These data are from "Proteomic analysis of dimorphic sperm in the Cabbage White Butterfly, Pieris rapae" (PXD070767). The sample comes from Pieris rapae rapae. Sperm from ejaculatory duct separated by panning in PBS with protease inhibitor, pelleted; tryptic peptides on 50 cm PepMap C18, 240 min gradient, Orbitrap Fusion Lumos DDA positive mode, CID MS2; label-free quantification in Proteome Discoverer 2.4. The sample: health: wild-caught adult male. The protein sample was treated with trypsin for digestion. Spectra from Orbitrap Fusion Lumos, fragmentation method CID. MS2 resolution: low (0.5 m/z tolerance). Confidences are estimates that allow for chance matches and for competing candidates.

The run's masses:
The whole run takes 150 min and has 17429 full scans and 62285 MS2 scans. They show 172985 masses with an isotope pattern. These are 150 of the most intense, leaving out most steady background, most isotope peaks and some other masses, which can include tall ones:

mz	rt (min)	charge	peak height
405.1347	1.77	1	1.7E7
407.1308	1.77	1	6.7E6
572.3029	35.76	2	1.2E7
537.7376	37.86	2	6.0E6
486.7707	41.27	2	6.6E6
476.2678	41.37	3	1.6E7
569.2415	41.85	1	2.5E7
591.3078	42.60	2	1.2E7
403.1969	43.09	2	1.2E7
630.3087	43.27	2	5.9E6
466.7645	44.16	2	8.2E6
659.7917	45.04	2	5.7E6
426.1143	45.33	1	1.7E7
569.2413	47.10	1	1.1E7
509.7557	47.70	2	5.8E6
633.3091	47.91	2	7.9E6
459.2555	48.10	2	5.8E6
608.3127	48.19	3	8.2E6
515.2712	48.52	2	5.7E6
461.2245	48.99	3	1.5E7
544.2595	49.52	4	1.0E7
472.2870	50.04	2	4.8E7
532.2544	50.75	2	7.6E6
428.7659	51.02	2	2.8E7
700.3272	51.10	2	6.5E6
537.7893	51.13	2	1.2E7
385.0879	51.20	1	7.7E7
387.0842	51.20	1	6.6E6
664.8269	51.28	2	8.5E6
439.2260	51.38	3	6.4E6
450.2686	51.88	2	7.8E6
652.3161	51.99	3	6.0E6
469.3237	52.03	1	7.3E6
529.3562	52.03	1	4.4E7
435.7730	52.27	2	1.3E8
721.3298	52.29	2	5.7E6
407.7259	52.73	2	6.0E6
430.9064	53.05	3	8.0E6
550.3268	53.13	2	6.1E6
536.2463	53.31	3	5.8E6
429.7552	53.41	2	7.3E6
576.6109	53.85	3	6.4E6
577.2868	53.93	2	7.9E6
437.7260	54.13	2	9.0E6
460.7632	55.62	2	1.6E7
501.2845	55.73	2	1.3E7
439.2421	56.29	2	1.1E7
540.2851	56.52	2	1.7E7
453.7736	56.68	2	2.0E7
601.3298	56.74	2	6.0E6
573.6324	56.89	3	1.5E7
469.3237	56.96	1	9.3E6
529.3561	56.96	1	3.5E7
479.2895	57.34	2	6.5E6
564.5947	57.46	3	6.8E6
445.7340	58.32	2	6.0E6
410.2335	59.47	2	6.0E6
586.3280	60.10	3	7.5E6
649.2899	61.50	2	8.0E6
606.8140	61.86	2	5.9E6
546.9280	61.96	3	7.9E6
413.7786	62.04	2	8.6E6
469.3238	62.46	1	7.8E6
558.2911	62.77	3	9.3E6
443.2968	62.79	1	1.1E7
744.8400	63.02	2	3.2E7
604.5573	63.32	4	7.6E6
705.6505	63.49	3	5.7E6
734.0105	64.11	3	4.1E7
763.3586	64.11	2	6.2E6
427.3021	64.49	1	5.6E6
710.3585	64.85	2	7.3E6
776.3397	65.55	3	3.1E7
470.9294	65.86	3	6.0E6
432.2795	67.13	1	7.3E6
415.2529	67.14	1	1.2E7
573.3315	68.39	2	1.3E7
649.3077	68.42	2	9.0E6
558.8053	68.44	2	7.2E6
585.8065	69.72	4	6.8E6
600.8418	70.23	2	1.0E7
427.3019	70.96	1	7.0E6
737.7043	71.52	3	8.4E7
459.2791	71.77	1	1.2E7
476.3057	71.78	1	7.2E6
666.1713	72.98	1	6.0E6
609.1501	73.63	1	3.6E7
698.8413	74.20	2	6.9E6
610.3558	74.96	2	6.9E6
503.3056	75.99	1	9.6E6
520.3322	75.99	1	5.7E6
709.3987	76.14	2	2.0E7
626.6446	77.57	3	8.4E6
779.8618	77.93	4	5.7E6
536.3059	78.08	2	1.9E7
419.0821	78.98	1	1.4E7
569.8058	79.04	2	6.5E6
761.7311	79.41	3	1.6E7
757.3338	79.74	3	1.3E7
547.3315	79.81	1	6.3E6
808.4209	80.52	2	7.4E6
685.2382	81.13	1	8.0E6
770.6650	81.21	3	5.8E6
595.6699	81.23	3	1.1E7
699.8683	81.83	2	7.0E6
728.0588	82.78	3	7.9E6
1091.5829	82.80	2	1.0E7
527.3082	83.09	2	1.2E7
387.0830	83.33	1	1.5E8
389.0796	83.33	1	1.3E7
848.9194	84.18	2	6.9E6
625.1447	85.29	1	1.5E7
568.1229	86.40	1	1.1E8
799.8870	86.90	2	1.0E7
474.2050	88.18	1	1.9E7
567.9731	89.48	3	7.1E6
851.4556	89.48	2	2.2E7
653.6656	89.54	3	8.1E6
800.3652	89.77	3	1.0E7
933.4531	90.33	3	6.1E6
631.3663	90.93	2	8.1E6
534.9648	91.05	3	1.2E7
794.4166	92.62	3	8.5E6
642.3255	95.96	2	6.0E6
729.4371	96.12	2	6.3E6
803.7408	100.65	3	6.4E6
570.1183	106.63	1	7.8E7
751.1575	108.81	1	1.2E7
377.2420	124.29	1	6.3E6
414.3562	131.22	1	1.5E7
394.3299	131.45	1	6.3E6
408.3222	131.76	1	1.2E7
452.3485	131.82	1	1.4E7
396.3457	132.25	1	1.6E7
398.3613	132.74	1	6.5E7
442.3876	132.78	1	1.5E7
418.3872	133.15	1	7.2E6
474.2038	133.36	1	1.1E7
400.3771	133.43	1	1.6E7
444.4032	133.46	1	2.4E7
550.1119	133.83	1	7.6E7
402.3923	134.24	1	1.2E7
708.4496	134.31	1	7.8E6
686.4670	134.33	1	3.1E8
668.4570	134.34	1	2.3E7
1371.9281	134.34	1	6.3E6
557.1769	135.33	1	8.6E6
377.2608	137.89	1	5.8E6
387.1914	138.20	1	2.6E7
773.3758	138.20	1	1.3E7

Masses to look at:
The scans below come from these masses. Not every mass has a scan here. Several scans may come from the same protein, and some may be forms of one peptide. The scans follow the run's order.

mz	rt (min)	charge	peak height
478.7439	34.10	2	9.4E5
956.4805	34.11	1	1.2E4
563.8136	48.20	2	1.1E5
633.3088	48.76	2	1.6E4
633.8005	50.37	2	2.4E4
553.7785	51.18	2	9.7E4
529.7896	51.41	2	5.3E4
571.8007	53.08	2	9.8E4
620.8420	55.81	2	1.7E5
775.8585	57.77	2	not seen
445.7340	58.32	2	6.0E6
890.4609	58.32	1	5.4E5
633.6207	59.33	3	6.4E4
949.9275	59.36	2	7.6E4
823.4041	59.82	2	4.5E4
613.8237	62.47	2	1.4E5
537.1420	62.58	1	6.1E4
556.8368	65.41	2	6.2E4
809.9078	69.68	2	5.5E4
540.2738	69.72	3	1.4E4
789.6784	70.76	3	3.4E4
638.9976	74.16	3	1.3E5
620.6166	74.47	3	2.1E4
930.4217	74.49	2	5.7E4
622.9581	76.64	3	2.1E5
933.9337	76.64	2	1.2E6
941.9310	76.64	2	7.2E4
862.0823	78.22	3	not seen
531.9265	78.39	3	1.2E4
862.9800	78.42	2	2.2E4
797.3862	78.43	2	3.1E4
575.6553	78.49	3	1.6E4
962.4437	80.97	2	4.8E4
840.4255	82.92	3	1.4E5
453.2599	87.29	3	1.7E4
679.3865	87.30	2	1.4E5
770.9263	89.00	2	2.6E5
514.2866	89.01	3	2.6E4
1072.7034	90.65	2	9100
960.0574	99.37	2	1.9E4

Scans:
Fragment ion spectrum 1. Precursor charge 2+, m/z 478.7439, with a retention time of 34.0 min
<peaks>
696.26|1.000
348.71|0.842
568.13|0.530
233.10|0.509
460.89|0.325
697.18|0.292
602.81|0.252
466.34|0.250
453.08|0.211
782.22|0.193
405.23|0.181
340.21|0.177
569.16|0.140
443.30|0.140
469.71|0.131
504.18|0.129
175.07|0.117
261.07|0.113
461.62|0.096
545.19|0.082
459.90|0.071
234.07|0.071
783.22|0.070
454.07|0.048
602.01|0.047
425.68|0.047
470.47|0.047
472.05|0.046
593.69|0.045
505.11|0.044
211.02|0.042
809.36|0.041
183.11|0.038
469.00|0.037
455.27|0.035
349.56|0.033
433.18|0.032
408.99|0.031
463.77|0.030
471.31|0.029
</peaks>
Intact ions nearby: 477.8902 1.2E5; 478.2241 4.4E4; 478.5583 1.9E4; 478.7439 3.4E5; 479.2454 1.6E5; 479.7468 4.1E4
Candidate sequences:
1. FIKDYDR [99%]
Source protein: Seminal fluid protein (A0A220K8K6, Pieris rapae)
Annotated peaks: y1 +R (175.07); y3 +YD (453.08); y4 +D (568.13); y5 +K (696.26); y5^2 (348.71); y6 +I (809.36); y6^2 (405.23); b2 +FI (261.07); b4 +KD (504.18); b6 +YD (782.22); a2 (233.10); parent-H2O^2 (469.71); y3+i (454.07); b4+i (505.11); y4+i (569.16); y5+i (697.18); b6+i (783.22)

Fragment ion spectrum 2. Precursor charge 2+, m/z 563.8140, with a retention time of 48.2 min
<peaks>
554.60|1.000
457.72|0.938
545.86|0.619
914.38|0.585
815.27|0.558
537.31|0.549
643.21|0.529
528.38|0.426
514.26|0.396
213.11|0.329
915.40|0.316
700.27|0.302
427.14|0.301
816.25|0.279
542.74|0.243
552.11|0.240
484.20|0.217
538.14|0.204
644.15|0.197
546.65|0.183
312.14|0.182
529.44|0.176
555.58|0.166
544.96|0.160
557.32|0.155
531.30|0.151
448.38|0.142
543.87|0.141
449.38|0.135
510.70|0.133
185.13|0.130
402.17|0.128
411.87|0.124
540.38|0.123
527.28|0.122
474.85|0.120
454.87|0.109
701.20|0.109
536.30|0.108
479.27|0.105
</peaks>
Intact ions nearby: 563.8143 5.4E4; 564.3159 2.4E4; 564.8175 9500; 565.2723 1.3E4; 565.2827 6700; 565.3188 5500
Candidate sequences:
1. VLVDGPGSGVAR [99%]
Source protein: Large ribosomal subunit protein eL14 (PIBRA_LOCUS5562, A0A9P0TCB3, Pieris brassicae)
Annotated peaks: y4 (402.17); y7 +PGS (643.21); y8 +G (700.27); y9 +D (815.27); y10 +V (914.38); y10^2 (457.72); y11^2 +L (514.26); b2 +VL (213.11); b3 +V (312.14); b4 +D (427.14); b5 +G (484.20); a2 (185.13); parent-H2O^2 (554.60); y7+i (644.15); y8+i (701.20); y9+i (816.25); y10+i (915.40)

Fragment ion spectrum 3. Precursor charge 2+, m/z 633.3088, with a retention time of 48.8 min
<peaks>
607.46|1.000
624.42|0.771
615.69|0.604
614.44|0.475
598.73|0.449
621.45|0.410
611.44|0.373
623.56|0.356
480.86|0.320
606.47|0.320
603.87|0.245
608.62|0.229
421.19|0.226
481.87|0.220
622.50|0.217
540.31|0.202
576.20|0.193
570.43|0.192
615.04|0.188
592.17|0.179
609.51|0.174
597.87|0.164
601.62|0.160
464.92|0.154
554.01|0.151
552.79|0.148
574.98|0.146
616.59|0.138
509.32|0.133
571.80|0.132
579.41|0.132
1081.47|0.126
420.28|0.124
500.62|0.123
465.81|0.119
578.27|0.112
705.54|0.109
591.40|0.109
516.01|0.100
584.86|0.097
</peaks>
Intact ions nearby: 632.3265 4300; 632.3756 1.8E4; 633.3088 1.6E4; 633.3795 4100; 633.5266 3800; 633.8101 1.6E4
Candidate sequences:
1. ANAGDSATFGINK [90%]
Source protein: Seminal fluid protein (A0A220K8K6, Pieris rapae)
Annotated peaks: y5 (578.27); y12^2 (597.87); b6 (516.01); parent-H2O^2 (624.42)

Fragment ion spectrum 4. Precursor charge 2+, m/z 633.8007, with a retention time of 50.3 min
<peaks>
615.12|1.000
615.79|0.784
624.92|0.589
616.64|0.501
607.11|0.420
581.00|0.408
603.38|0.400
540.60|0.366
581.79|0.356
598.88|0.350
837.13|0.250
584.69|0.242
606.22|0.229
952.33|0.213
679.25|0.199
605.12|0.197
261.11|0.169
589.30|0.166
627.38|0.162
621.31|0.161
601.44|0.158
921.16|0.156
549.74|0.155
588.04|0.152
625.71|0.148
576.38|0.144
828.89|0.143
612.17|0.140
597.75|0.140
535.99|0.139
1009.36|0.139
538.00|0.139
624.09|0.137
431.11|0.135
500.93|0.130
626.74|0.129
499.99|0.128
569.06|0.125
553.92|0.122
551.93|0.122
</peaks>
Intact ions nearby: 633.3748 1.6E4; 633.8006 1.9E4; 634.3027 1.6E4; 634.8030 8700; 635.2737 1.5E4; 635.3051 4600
Candidate sequences:
1. AN[Deamidated]AGDSATFGINK [95%]
Source protein: Seminal fluid protein (A0A220K8K6, Pieris rapae)
Annotated peaks: y2 +NK (261.11); y4 +GI (431.11); y6 +TF (679.25); y8 +SA (837.13); y9 +D (952.33); y10 +G (1009.36); y11^2 +A (540.60); b7 (588.04); b6-NH3 (499.99); parent-H2O^2 (624.92)

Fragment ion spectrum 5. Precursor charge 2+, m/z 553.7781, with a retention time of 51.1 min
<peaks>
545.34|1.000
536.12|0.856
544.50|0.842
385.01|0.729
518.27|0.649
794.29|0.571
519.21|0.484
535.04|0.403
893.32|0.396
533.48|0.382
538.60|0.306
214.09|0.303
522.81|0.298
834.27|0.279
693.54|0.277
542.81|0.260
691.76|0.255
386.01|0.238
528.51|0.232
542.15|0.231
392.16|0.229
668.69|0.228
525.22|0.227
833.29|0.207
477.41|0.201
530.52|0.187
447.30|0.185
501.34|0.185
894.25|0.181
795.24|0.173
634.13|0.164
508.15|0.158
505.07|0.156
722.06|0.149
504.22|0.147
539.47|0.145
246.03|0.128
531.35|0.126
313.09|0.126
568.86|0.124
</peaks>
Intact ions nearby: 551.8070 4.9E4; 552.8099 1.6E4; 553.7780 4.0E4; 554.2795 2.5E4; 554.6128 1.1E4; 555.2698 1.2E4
Candidate sequences:
1. VNVC[Carbamidomethyl]ELTSGK [99%]
Source protein: Peroxiredoxin-5 (PIBRA_LOCUS6025, A0A9P0TCU6, Pieris brassicae)
Annotated peaks: y4 (392.16); y5 +L (505.07); y6 +E (634.13); y7 +C[Carbamidomethyl] (794.29); y8 +V (893.32); y8^2 (447.30); y9^2 +N (504.22); b2 +VN (214.09); b3 +V (313.09); parent-H2O^2 (544.50); y7+i (795.24); y8+i (894.25)

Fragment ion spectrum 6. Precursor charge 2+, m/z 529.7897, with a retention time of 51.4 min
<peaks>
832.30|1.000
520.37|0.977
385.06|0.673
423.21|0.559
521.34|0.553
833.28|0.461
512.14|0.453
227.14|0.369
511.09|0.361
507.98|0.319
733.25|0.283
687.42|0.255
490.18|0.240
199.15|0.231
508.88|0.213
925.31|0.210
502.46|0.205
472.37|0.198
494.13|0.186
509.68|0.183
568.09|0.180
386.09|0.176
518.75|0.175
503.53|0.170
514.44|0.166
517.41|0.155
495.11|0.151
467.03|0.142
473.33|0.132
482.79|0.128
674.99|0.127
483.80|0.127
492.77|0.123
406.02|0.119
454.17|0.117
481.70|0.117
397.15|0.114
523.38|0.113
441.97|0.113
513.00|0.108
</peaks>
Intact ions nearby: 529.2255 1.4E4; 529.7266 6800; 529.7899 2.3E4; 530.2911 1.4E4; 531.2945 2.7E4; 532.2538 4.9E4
Candidate sequences:
1. IIVADVGDEK [99%]
Source protein: Saccharopine dehydrogenase NADP binding domain-containing protein (PIBRA_LOCUS2379, A0A9P0X3Y8, Pieris brassicae)
Annotated peaks: y7 (733.25); y8 +V (832.30); b2 +II (227.14); b4 +VA (397.15); b5 +D (512.14); b5-H2O (494.13); a2 (199.15); parent-H2O^2 (520.37); b5+i (513.00); y8+i (833.28)

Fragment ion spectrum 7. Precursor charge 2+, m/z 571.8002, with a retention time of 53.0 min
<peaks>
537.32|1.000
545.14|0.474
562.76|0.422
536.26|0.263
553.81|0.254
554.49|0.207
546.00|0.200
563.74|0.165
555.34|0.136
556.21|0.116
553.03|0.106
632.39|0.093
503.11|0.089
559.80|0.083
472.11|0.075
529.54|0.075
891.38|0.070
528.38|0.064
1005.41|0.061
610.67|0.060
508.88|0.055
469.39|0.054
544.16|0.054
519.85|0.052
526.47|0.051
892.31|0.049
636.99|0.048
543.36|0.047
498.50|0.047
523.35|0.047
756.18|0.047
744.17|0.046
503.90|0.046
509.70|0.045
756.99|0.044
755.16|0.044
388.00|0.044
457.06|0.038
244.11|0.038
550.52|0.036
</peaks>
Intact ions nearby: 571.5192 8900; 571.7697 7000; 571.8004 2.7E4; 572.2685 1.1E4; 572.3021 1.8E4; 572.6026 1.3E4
Candidate sequences:
1. HNFIQDLQK [98%]
Source protein: Uncharacterized protein (PIBRA_LOCUS10324, A0A9P0TLV2, Pieris brassicae)
Annotated peaks: y3 +LQK (388.00); y4 +D (503.11); y7 +FIQ (891.38); y8 +N (1005.41); b6 (755.16); parent-H2O^2 (562.76); y7+i (892.31)

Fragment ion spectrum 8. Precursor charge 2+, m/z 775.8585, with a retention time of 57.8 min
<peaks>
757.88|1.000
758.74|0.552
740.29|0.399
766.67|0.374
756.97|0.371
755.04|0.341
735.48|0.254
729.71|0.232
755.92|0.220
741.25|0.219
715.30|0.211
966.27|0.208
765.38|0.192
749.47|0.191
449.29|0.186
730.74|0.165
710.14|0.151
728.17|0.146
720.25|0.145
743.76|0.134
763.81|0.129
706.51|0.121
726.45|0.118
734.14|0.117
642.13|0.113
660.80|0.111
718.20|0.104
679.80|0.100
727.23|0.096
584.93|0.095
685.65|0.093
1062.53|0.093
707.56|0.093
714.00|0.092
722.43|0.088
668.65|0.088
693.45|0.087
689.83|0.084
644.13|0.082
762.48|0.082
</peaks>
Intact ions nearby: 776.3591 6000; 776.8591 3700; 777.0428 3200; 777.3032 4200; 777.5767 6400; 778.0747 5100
Candidate sequences:
1. DQDLLTSENQTMR [60%]
Source protein: Coiled-coil domain-containing protein 40 (PMACD_LOCUS13225, A0A821WDV9, Pieris macdunnoughi), if the peptide is right
Annotated peaks: y8 (966.27); y9-NH3 (1062.53); parent-H2O^2 (766.67)

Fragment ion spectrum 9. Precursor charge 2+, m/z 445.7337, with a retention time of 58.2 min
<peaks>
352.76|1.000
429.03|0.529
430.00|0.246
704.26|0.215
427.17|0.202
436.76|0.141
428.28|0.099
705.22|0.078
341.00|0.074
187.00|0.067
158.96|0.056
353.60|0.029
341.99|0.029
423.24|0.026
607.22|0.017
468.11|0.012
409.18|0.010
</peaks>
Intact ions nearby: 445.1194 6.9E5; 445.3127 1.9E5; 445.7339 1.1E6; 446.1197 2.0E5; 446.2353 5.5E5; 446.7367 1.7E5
Candidate sequences:
1. DAPALFEK [90%]
Source protein: Seminal fluid protein (A0A220K8K6, Pieris rapae)
Annotated peaks: y3 +FEK (423.24); y5 +AL (607.22); y6 +P (704.26); y6^2 (352.76); b2 +DA (187.00); b5 +PAL (468.11); a2 (158.96); parent-H2O^2 (436.76); y6+i (705.22)

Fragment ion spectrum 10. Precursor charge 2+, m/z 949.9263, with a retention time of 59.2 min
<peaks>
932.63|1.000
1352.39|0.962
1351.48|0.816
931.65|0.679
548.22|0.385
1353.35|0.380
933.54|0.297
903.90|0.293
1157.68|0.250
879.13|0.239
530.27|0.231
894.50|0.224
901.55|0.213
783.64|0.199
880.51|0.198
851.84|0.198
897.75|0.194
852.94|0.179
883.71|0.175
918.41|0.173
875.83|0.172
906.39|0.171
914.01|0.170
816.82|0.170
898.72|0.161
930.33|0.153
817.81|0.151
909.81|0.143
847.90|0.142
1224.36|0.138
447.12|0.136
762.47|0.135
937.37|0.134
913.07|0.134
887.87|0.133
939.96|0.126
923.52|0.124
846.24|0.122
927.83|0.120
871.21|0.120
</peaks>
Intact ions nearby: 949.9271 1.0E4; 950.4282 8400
Candidate sequences:
1. FADLTPEEQEQM[Oxidation]M[Oxidation]GLK [90%]
Source protein: Seminal fluid protein (A0A220K8K6, Pieris rapae)
Annotated peaks: y11 (1351.48); y13^2 +LT (783.64); b4 (447.12); b5 +T (548.22); b5-H2O (530.27)

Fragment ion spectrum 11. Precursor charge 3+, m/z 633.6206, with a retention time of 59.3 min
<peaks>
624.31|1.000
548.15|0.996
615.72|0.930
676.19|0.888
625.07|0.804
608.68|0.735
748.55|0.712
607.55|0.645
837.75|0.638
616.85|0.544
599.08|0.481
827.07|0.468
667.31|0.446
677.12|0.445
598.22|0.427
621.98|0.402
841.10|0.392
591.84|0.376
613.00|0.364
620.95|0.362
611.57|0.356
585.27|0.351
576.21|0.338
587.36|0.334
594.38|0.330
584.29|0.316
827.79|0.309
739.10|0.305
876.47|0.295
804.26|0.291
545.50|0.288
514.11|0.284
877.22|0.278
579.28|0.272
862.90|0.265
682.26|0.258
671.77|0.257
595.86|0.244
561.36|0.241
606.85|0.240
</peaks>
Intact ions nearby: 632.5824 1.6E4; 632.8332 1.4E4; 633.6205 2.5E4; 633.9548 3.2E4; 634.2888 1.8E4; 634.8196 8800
Candidate sequences:
1. FADLTPEEQEQM[Oxidation]M[Oxidation]GLK [90%]
Source protein: Seminal fluid protein (A0A220K8K6, Pieris rapae)
Annotated peaks: y11^2 (676.19); y14^2 +DLT (841.10); y15^2 +A (876.47); b5 (548.15)

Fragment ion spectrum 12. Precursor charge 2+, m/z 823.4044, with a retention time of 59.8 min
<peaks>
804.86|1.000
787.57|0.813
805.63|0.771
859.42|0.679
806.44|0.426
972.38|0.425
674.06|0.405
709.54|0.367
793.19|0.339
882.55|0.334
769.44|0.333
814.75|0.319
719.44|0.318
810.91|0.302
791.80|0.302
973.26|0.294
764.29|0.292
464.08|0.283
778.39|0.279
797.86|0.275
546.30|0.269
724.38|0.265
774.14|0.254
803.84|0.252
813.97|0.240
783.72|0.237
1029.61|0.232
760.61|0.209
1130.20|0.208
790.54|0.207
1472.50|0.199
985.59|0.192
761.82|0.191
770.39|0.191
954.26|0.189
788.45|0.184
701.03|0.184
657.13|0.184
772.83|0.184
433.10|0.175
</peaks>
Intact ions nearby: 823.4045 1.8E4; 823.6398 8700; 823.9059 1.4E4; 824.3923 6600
Candidate sequences:
1. EVADTSALNAQLEER [50%]
2. EVADTSALNAQIEER [50%]
Source protein: Coiled-coil domain-containing protein 40 (PMACD_LOCUS13225, A0A821WDV9, Pieris macdunnoughi)
Annotated peaks, taking the likeliest candidate: y3 +EER (433.10); y4 +L (546.30); y7 +NAQ (859.42); y13^2 (709.54); y5-NH3 or b7-NH3 (657.13); b10-H2O or y8-H2O (954.26); y8 or b10 (972.38); parent-H2O^2 (814.75)

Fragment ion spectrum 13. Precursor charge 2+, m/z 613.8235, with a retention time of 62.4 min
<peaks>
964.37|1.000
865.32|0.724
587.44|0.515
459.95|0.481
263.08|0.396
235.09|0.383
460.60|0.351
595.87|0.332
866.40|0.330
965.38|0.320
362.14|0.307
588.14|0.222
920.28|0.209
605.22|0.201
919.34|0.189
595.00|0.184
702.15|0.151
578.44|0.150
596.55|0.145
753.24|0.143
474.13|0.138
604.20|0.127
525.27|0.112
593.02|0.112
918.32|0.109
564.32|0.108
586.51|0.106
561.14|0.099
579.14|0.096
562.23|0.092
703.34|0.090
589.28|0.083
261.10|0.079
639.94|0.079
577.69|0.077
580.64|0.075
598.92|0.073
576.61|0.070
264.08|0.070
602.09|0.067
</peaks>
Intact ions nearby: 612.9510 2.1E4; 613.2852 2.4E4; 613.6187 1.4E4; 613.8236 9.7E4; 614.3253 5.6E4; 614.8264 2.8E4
Candidate sequences:
1. VYVYDLNVNK [99%]
Source protein: Dynein intermediate chain 2, ciliary (PIBRA_LOCUS7186, A0A9P0TNI3, Pieris brassicae)
Annotated peaks: y2 +NK (261.10); y4 +NV (474.13); y5 +L (587.44); y6 +D (702.15); y7 +Y (865.32); y8 +V (964.37); y9^2 +Y (564.32); b2 +VY (263.08); b3 +V (362.14); b4 +Y (525.27); b6 +DL (753.24); a2 (235.09); y6+i (703.34); y7+i (866.40); y8+i (965.38)

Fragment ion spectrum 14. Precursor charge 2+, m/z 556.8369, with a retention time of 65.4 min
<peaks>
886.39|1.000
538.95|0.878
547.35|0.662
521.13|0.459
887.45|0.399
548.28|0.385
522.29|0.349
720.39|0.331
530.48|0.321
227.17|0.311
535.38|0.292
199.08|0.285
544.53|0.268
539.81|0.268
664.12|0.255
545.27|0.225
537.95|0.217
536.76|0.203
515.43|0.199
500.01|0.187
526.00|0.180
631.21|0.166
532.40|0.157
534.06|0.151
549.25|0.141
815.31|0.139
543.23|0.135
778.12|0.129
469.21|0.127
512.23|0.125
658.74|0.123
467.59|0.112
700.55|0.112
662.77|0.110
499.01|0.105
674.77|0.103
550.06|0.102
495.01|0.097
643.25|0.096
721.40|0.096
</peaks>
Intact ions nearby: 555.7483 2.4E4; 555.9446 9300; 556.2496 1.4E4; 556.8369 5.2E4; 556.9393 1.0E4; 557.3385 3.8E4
Candidate sequences:
1. IIADVNLINK [99%]
Source protein: Coiled-coil domain-containing protein 40 (PMACD_LOCUS13225, A0A821WDV9, Pieris macdunnoughi)
Annotated peaks: y6 (700.55); y7 +D (815.31); y8 +A (886.39); b2 +II (227.17); b5 +ADV (512.23); y4-H2O (469.21); a2 (199.08); parent-H2O^2 (547.35); y8+i (887.45)

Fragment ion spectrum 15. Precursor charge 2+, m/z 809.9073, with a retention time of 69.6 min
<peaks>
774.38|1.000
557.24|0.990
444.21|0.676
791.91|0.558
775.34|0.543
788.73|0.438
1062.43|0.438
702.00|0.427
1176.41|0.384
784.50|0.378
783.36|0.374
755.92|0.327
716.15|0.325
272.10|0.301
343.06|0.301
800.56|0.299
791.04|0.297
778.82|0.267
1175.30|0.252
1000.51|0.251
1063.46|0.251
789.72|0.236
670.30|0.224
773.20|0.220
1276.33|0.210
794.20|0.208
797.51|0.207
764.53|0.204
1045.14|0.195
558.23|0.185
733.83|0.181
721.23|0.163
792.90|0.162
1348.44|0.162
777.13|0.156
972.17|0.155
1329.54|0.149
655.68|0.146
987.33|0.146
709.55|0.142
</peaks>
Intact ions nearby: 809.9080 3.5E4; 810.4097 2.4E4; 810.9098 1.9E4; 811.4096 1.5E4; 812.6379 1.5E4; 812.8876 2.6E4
Candidate sequences:
1. SELSSDGC[Carbamidomethyl]LIITAPR [99%]
Source protein: SHSP domain-containing protein (PIBRA_LOCUS9078, A0A9P0TL05, Pieris brassicae)
Annotated peaks: y2 +PR (272.10); y3 +A (343.06); y4 +T (444.21); y5 +I (557.24); y6 +I (670.30); y7 +L (783.36); y9 +GC[Carbamidomethyl] (1000.51); y13^2 (702.00); b10 (1062.43); b13-H2O (1329.54); parent-H2O^2 (800.56); b10+i (1063.46)

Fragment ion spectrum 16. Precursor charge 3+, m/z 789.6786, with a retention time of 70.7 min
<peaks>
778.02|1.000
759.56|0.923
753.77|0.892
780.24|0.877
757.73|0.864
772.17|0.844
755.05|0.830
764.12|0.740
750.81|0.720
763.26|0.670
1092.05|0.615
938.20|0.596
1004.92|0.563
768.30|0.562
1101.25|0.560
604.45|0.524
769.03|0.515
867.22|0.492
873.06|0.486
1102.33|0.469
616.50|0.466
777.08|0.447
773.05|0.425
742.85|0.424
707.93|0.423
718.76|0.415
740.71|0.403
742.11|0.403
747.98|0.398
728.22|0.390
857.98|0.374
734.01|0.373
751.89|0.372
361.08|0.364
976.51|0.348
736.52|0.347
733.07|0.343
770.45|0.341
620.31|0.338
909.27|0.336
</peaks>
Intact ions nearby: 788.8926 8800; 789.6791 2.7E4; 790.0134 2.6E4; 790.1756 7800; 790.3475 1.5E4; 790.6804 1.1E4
Candidate sequences:
1. IHYNYFNNSIYASC[Carbamidomethyl]SGDWR [90%]
Source protein: Dynein intermediate chain 2, ciliary (PIBRA_LOCUS7186, A0A9P0TNI3, Pieris brassicae)
Annotated peaks: y2 +WR (361.08); y5 +SGD (620.31); y6 +C[Carbamidomethyl] (780.24); y7 +S (867.22); y8 +A (938.20); y9 +Y (1101.25); b12^2 (750.81); y9+i (1102.33)

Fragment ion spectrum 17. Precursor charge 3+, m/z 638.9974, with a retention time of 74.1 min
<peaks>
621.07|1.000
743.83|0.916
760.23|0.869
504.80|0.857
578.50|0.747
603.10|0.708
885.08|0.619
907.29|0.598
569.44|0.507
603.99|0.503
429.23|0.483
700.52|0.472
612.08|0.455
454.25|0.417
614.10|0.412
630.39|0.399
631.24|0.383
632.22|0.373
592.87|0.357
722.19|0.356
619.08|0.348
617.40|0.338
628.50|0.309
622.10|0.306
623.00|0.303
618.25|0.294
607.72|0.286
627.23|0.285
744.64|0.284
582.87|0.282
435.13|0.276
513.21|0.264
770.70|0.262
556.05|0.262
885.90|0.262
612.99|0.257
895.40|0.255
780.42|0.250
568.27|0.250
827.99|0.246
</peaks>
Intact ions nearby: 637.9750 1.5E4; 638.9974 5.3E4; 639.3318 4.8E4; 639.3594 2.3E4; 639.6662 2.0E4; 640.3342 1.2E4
Candidate sequences:
1. VGDKLPAVDLFEDSPANK [99%]
Source protein: Peroxiredoxin-5 (PIBRA_LOCUS6025, A0A9P0TCU6, Pieris brassicae)
Annotated peaks: y4 (429.23); y7 +EDS (760.23); y8 +F (907.29); y10^2 +DL (568.27); b5 (513.21); b8 +PAV (780.42); b9 +D (895.40); b10^2 +L (504.80); b11^2 +F (578.50); b13^2 +ED (700.52); b14^2 +S (743.83); b16^2 +PA (827.99); b17^2 +N (885.08)

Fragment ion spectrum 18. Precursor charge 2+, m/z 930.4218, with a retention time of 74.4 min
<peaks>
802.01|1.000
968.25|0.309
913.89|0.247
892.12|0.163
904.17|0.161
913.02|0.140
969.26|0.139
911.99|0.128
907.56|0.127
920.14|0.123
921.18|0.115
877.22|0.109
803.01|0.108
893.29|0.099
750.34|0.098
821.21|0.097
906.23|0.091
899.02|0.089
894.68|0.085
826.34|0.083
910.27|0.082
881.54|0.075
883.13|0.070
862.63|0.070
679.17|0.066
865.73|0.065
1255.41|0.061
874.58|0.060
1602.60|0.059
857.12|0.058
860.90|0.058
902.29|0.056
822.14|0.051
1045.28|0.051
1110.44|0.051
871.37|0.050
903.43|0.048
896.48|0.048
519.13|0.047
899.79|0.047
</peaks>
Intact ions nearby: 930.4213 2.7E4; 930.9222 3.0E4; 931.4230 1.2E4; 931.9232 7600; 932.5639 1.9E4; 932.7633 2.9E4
Candidate sequences:
1. WAPYSSTVFAAC[Carbamidomethyl]TADGR [90%]
Source protein: Dynein intermediate chain 2, ciliary (PIBRA_LOCUS7186, A0A9P0TNI3, Pieris brassicae)
Annotated peaks: y5 (519.13); y6 +C[Carbamidomethyl] (679.17); y7 +A (750.34); y8 +A (821.21); y9 +F (968.25); y12 +STV (1255.41); y15 +PYS (1602.60); y15^2 (802.01); b8 (892.12); b10 +FA (1110.44); y8+i (822.14); b8+i (893.29); y9+i (969.26)

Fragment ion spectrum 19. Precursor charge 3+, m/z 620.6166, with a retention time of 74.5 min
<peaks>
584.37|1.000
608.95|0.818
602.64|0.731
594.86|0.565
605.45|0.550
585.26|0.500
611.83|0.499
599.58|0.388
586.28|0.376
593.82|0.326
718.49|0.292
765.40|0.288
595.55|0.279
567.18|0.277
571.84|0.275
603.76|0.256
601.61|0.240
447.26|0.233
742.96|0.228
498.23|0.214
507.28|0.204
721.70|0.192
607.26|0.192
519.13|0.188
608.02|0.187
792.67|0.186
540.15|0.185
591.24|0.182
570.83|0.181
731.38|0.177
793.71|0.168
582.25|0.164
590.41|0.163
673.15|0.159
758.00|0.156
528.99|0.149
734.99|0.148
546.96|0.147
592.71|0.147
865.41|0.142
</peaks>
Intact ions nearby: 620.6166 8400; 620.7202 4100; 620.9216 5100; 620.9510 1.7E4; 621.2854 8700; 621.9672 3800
Candidate sequences:
1. WAPYSSTVFAAC[Carbamidomethyl]TADGR [45%]
2. SLWDSFGDSFQETVNK [10%]
Source protein: Dynein intermediate chain 2, ciliary (PIBRA_LOCUS7186, A0A9P0TNI3, Pieris brassicae), if the peptide is right
Annotated peaks, taking the likeliest candidate: y5 (519.13); b5 (605.45); b11^2 (591.24)

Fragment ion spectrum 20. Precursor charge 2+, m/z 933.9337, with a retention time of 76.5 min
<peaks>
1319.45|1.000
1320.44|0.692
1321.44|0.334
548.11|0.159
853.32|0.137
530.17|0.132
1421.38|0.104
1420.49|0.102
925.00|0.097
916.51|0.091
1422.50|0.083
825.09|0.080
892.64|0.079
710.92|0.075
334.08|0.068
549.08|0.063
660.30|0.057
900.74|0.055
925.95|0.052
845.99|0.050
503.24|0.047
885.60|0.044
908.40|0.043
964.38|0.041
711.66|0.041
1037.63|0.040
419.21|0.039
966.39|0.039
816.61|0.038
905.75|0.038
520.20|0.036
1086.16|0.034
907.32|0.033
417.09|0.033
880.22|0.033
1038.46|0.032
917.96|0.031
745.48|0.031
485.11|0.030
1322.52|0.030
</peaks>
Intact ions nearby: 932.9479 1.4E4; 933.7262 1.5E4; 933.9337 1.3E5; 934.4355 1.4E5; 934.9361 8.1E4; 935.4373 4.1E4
Candidate sequences:
1. FADLTPEEQEQMMGLK [90%]
Source protein: Seminal fluid protein (A0A220K8K6, Pieris rapae)
Annotated peaks: y8 (964.38); y11 +PEE (1319.45); y11^2 (660.30); y12 +T (1420.49); y12^2 (710.92); b3 +FAD (334.08); b5 +LT (548.11); b5-H2O (530.17); a4 (419.21); a5 (520.20); parent-H2O^2 (925.00); b5+i (549.08); y11+i (1320.44); y12+i (1421.38)

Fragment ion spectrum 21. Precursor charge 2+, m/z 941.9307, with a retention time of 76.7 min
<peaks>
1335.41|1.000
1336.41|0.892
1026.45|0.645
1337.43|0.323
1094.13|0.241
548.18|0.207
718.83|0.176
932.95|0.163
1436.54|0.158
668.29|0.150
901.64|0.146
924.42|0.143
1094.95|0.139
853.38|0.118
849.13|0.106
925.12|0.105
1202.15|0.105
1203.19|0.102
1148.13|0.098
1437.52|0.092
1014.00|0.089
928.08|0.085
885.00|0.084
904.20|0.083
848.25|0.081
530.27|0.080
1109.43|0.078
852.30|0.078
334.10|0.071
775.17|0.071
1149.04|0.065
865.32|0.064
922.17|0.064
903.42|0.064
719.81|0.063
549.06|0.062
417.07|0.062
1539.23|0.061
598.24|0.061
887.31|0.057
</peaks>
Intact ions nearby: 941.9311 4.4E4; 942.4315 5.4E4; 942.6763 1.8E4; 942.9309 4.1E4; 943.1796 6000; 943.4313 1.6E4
Relative to scan 10, this peptide measures about 15.99 Da lighter. The peaks in common include that scan's b5. Shifted by that mass, divided by the ion's charge: that scan's y11 to 1335.41, y13^2 to 775.17.
Candidate sequences:
1. FADLTPEEQEQM[Oxidation]MGLK [50%]
2. FADLTPEEQEQMM[Oxidation]GLK [40%]
Source protein: Seminal fluid protein (A0A220K8K6, Pieris rapae)
Annotated peaks, taking the likeliest candidate: y7 (852.30); y9 +EQ (1109.43); y11 +PE (1335.41); y11^2 (668.29); y12 +T (1436.54); y12^2 (718.83); y13^2 +L (775.17); b3 +FAD (334.10); b5 +LT (548.18); b8 +PEE (903.42); b5-H2O (530.27); parent-H2O^2 (932.95); b5+i (549.06); y11+i (1336.41); y12+i (1437.52)

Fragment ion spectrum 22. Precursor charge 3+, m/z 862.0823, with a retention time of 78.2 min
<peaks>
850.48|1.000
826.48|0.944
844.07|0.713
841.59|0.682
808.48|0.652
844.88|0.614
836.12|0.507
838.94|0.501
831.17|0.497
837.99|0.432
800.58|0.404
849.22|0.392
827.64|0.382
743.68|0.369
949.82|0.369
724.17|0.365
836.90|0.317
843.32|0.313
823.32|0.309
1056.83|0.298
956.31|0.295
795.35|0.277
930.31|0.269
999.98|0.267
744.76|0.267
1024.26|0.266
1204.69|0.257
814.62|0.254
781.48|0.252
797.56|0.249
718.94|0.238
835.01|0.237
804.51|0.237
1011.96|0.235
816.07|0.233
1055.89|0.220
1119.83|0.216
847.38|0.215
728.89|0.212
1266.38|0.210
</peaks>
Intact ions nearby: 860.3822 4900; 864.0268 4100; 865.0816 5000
Candidate sequences:
1. AKVTNAPPGYLDSEDWDYSSVLR as its M+1 isotope [70%]
Source protein: Uncharacterized protein (PIBRA_LOCUS10324, A0A9P0TLV2, Pieris brassicae), if the peptide is right
Annotated peaks: y6 (724.17); y17^2 (999.98); y22^3 (837.99); b9 (836.12); b17^2 (930.31); b18^2 +Y (1011.96); b19^2 +S (1055.89); b22^2 +SVL (1204.69)

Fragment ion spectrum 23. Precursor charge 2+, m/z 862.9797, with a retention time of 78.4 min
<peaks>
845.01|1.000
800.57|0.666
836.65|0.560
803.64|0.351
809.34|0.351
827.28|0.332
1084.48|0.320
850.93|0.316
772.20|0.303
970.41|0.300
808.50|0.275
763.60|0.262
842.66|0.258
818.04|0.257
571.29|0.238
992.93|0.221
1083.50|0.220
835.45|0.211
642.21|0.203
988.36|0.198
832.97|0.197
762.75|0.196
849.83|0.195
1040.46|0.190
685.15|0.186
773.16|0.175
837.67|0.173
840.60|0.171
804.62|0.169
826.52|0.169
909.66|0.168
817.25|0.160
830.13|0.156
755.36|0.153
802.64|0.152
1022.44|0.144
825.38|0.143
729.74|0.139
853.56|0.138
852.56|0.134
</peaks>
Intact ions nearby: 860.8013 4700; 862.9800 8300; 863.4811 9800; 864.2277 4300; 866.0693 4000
Candidate sequences:
1. TLENAIIVVSNPVEAR [90%]
Source protein: Uncharacterized protein (PIBRA_LOCUS10324, A0A9P0TLV2, Pieris brassicae)
Annotated peaks: y5 (571.29); y6 +N (685.15); y7 +S (772.20); y9 +VV (970.41); y10 +I (1083.50); b6 (642.21); b7 +I (755.36); b10 +VVS (1040.46); b10-H2O (1022.44); y7+i (773.16)

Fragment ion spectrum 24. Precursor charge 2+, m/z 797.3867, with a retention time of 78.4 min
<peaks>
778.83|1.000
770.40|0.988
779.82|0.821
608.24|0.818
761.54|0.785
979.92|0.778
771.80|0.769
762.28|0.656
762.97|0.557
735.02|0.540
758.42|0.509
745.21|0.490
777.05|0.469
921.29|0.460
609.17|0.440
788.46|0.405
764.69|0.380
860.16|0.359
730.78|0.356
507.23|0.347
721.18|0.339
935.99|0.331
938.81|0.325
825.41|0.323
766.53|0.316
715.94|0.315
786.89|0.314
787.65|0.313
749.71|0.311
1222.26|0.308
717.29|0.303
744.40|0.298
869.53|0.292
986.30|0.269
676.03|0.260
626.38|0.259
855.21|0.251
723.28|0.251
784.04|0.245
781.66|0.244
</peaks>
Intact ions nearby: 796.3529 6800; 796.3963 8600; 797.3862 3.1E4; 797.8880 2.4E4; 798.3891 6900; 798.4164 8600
Candidate sequences:
1. EATEELEALTSLC[Carbamidomethyl]K [90%]
Source protein: Coiled-coil domain-containing protein 40 (PMACD_LOCUS13225, A0A821WDV9, Pieris macdunnoughi)
Annotated peaks: y4 (507.23); y5 +T (608.24); y6 +L (721.18); y8 +EA (921.29); b9 (986.30); b7-H2O (784.04); b8-H2O (855.21); parent-H2O^2 (788.46)

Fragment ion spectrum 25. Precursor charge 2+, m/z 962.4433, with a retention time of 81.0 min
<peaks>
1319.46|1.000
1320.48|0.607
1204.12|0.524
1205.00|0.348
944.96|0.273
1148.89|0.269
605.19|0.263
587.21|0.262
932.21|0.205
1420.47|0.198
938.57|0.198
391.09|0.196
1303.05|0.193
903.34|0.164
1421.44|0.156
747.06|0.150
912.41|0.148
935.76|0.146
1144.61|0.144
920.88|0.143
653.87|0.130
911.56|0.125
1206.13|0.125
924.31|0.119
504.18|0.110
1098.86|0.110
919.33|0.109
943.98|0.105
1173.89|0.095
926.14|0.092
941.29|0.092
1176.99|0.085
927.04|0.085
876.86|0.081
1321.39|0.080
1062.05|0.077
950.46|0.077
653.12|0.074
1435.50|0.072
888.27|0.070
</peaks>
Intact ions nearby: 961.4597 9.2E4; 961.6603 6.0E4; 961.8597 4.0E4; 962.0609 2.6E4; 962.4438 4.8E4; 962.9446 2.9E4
Candidate sequences:
1. [Carbamidomethyl]-FADLTPEEQEQMMGLK [40%]
Source protein: Seminal fluid protein (A0A220K8K6, Pieris rapae), if the peptide is right
Annotated peaks: y11 (1319.46); y12 +T (1420.47); b3 +[Carbamidomethyl]-FAD (391.09); b4 +L (504.18); b5 +T (605.19); b5-H2O (587.21); y11+i (1320.48); y12+i (1421.44)

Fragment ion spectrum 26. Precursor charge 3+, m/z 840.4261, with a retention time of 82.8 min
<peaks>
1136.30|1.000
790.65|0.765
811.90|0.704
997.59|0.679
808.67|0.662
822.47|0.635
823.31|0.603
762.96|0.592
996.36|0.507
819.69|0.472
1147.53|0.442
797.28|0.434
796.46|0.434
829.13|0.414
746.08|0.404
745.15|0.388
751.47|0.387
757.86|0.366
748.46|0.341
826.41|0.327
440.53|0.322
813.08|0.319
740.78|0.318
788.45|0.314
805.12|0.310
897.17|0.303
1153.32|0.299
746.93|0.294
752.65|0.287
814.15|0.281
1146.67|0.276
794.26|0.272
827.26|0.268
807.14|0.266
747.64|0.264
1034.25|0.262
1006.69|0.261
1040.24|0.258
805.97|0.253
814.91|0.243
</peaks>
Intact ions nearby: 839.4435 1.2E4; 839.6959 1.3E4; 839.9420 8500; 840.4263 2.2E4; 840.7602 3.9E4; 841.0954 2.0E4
Candidate sequences:
1. LLSLVRDPPFQTGVVDEKFEDD [90%]
Source protein: Dynein intermediate chain 2, ciliary (PIBRA_LOCUS7186, A0A9P0TNI3, Pieris brassicae)
Annotated peaks: y7 (897.17); y8 +V (996.36); y17^2 (997.59); y20^2 +SLV (1147.53); b15^2 (811.90); b20^2 (1136.30); b20^3 (757.86)

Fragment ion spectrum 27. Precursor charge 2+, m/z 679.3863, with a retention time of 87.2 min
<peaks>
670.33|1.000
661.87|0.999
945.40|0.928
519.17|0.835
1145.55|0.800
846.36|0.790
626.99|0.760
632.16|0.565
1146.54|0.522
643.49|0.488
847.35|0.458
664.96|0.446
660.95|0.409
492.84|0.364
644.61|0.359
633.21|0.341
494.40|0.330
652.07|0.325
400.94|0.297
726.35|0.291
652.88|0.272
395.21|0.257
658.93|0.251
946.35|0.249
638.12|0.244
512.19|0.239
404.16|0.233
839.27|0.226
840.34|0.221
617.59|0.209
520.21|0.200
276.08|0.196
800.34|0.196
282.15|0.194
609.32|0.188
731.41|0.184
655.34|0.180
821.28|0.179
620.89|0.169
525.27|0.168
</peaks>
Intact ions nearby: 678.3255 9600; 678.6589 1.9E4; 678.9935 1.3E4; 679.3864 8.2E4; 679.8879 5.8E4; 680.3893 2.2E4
Candidate sequences:
1. LVSIVDVIDQTR [99%]
Source protein: Large ribosomal subunit protein eL14 (PIBRA_LOCUS5562, A0A9P0TCB3, Pieris brassicae)
Annotated peaks: y2 +TR (276.08); y3 +Q (404.16); y4 +D (519.17); y5 +I (632.16); y6 +V (731.41); y7 +D (846.36); y8 +V (945.40); y10 +SI (1145.55); b5 (512.19); b7 +DV (726.35); b3-H2O (282.15); b4-H2O (395.21); b6-H2O (609.32); parent-H2O^2 (670.33); y4+i (520.21); y7+i (847.35); y8+i (946.35); y10+i (1146.54)

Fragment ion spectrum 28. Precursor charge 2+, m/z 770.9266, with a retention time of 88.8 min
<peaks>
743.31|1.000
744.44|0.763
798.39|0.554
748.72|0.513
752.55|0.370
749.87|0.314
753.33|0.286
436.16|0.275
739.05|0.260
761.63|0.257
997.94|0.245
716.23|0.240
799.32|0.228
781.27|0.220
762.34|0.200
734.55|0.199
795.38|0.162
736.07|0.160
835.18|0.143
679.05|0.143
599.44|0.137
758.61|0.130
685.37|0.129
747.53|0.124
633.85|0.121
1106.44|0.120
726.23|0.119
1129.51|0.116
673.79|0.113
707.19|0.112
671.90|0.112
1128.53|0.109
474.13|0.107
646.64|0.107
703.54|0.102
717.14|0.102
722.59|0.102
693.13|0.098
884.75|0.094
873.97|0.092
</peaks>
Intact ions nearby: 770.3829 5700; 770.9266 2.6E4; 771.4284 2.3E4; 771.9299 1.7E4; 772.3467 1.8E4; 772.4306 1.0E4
Candidate sequences:
1. ALDLGTNLPPLGGFR [90%]
Source protein: Peroxiredoxin-5 (PIBRA_LOCUS6025, A0A9P0TCU6, Pieris brassicae)
Annotated peaks: y4 (436.16); y7 +PPL (743.31); y11 (1128.53); y13^2 +DL (679.05); b7 (685.37); b8 +L (798.39); b8-NH3 (781.27); b8+i (799.32)

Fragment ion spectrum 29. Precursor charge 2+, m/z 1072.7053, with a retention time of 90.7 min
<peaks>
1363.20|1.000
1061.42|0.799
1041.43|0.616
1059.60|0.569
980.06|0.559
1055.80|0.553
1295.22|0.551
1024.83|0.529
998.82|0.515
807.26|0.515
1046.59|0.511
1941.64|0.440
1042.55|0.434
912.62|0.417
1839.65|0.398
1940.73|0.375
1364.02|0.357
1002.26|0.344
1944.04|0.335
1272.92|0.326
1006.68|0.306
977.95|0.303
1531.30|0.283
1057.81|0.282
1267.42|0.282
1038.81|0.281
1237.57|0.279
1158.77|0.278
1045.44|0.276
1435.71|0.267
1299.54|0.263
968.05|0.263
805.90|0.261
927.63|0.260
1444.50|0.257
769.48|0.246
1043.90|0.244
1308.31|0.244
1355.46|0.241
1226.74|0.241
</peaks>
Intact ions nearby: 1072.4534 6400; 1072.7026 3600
Candidate sequences: no peptide assigned

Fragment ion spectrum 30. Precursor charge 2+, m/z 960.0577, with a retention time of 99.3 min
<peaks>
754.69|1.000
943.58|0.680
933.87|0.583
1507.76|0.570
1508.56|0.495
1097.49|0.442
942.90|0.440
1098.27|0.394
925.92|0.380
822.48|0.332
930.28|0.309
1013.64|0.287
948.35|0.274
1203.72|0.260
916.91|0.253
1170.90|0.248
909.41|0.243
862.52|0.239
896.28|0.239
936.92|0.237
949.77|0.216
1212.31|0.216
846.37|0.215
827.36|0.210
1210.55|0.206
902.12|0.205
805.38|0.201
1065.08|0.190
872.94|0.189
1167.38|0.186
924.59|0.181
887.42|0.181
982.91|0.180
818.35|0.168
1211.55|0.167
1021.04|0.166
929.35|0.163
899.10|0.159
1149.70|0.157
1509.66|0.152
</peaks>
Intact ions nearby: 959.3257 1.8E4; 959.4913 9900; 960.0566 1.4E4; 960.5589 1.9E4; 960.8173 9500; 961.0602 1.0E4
Candidate sequences:
1. NLALPSILPNPQLPYIR [45%]
Source protein: Uncharacterized protein (A0A220K8P3, Pieris rapae), if the peptide is right
Annotated peaks: y9 (1097.49); y10 +L (1210.55); y13 +PSI (1507.76); y13^2 (754.69); y15^2 +AL (846.37); b8 (822.48); b8-NH3 (805.38); y10+i (1211.55); y13+i (1508.56)

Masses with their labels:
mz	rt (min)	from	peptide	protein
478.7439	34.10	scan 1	FIKDYDR	Seminal fluid protein (A0A220K8K6)
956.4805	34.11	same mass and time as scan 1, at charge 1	FIKDYDR	Seminal fluid protein (A0A220K8K6)
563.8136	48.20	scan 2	VLVDGPGSGVAR	Large ribosomal subunit protein eL14 (A0A9P0TCB3)
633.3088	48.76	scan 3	ANAGDSATFGINK	Seminal fluid protein (A0A220K8K6)
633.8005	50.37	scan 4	AN[Deamidated]AGDSATFGINK	Seminal fluid protein (A0A220K8K6)
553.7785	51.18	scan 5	VNVC[Carbamidomethyl]ELTSGK	Peroxiredoxin-5 (A0A9P0TCU6)
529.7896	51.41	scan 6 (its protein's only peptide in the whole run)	IIVADVGDEK	Saccharopine dehydrogenase NADP binding domain-containing protein (A0A9P0X3Y8) (rests on one peptide)
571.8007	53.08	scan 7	HNFIQDLQK	Uncharacterized protein (A0A9P0TLV2)
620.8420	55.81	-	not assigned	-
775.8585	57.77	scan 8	DQDLLTSENQTMR (uncertain)	Coiled-coil domain-containing protein 40 (A0A821WDV9), if the peptide is right
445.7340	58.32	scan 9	DAPALFEK	Seminal fluid protein (A0A220K8K6)
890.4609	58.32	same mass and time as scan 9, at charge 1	DAPALFEK	Seminal fluid protein (A0A220K8K6)
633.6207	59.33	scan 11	FADLTPEEQEQM[Oxidation]M[Oxidation]GLK	Seminal fluid protein (A0A220K8K6)
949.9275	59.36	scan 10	FADLTPEEQEQM[Oxidation]M[Oxidation]GLK	Seminal fluid protein (A0A220K8K6)
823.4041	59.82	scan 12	EVADTSALNAQLEER (I or L uncertain)	Coiled-coil domain-containing protein 40 (A0A821WDV9)
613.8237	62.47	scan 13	VYVYDLNVNK	Dynein intermediate chain 2, ciliary (A0A9P0TNI3)
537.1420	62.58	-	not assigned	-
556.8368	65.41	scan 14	IIADVNLINK	Coiled-coil domain-containing protein 40 (A0A821WDV9)
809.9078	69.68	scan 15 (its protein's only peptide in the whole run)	SELSSDGC[Carbamidomethyl]LIITAPR	SHSP domain-containing protein (A0A9P0TL05) (rests on one peptide)
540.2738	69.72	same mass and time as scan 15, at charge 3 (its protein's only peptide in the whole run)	SELSSDGC[Carbamidomethyl]LIITAPR	SHSP domain-containing protein (A0A9P0TL05) (rests on one peptide)
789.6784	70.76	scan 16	IHYNYFNNSIYASC[Carbamidomethyl]SGDWR	Dynein intermediate chain 2, ciliary (A0A9P0TNI3)
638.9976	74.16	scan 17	VGDKLPAVDLFEDSPANK	Peroxiredoxin-5 (A0A9P0TCU6)
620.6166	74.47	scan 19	WAPYSSTVFAAC[Carbamidomethyl]TADGR (only a guess)	Dynein intermediate chain 2, ciliary (A0A9P0TNI3), if the peptide is right
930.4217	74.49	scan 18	WAPYSSTVFAAC[Carbamidomethyl]TADGR	Dynein intermediate chain 2, ciliary (A0A9P0TNI3)
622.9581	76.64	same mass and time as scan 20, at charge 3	FADLTPEEQEQMMGLK	Seminal fluid protein (A0A220K8K6)
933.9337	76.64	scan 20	FADLTPEEQEQMMGLK	Seminal fluid protein (A0A220K8K6)
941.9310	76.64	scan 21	FADLTPEEQEQM[Oxidation]MGLK (site uncertain)	Seminal fluid protein (A0A220K8K6)
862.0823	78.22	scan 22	AKVTNAPPGYLDSEDWDYSSVLR as its M+1 isotope (uncertain)	Uncharacterized protein (A0A9P0TLV2), if the peptide is right
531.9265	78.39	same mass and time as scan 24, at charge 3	EATEELEALTSLC[Carbamidomethyl]K	Coiled-coil domain-containing protein 40 (A0A821WDV9)
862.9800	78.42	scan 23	TLENAIIVVSNPVEAR	Uncharacterized protein (A0A9P0TLV2)
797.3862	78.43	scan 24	EATEELEALTSLC[Carbamidomethyl]K	Coiled-coil domain-containing protein 40 (A0A821WDV9)
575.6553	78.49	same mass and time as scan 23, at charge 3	TLENAIIVVSNPVEAR	Uncharacterized protein (A0A9P0TLV2)
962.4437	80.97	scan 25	[Carbamidomethyl]-FADLTPEEQEQMMGLK (only a guess)	Seminal fluid protein (A0A220K8K6), if the peptide is right
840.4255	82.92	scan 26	LLSLVRDPPFQTGVVDEKFEDD	Dynein intermediate chain 2, ciliary (A0A9P0TNI3)
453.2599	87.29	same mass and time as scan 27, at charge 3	LVSIVDVIDQTR	Large ribosomal subunit protein eL14 (A0A9P0TCB3)
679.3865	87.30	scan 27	LVSIVDVIDQTR	Large ribosomal subunit protein eL14 (A0A9P0TCB3)
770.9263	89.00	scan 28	ALDLGTNLPPLGGFR	Peroxiredoxin-5 (A0A9P0TCU6)
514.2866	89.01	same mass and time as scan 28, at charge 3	ALDLGTNLPPLGGFR	Peroxiredoxin-5 (A0A9P0TCU6)
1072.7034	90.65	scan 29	not assigned	-
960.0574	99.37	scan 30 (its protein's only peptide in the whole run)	NLALPSILPNPQLPYIR (only a guess)	Uncharacterized protein (A0A220K8P3), if the peptide is right (rests on one peptide)

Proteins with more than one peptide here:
- Scans 1, 3, 4, 9, 10, 11, 20 and 21: 4 peptides of Seminal fluid protein (A0A220K8K6, Pieris rapae). These scans cover residues 35-49 and 74-102 of its 110 residues. Scan 25 may belong here too.
- Scans 2 and 27: 2 peptides of Large ribosomal subunit protein eL14 (PIBRA_LOCUS5562, A0A9P0TCB3, Pieris brassicae). These scans cover residues 44-67 of its 202 residues.
- Scans 5, 17 and 28: 3 peptides of Peroxiredoxin-5 (PIBRA_LOCUS6025, A0A9P0TCU6, Pieris brassicae). These scans cover residues 6-33 and 108-122 of its 159 residues.
- Scans 7 and 23: 2 peptides of Uncharacterized protein (PIBRA_LOCUS10324, A0A9P0TLV2, Pieris brassicae). These scans cover residues 39-47 and 149-164 of its 218 residues. Scan 22 may belong here too.
- Scans 12, 14 and 24: 3 peptides of Coiled-coil domain-containing protein 40 (PMACD_LOCUS13225, A0A821WDV9, Pieris macdunnoughi). These scans cover residues 213-226, 616-625 and 857-871 of its 994 residues. Scan 8 may belong here too.
- Scans 13, 16, 18 and 26: 4 peptides of Dynein intermediate chain 2, ciliary (PIBRA_LOCUS7186, A0A9P0TNI3, Pieris brassicae). These scans cover residues 34-52, 78-104 and 177-198 of its 198 residues. Scan 19 may belong here too.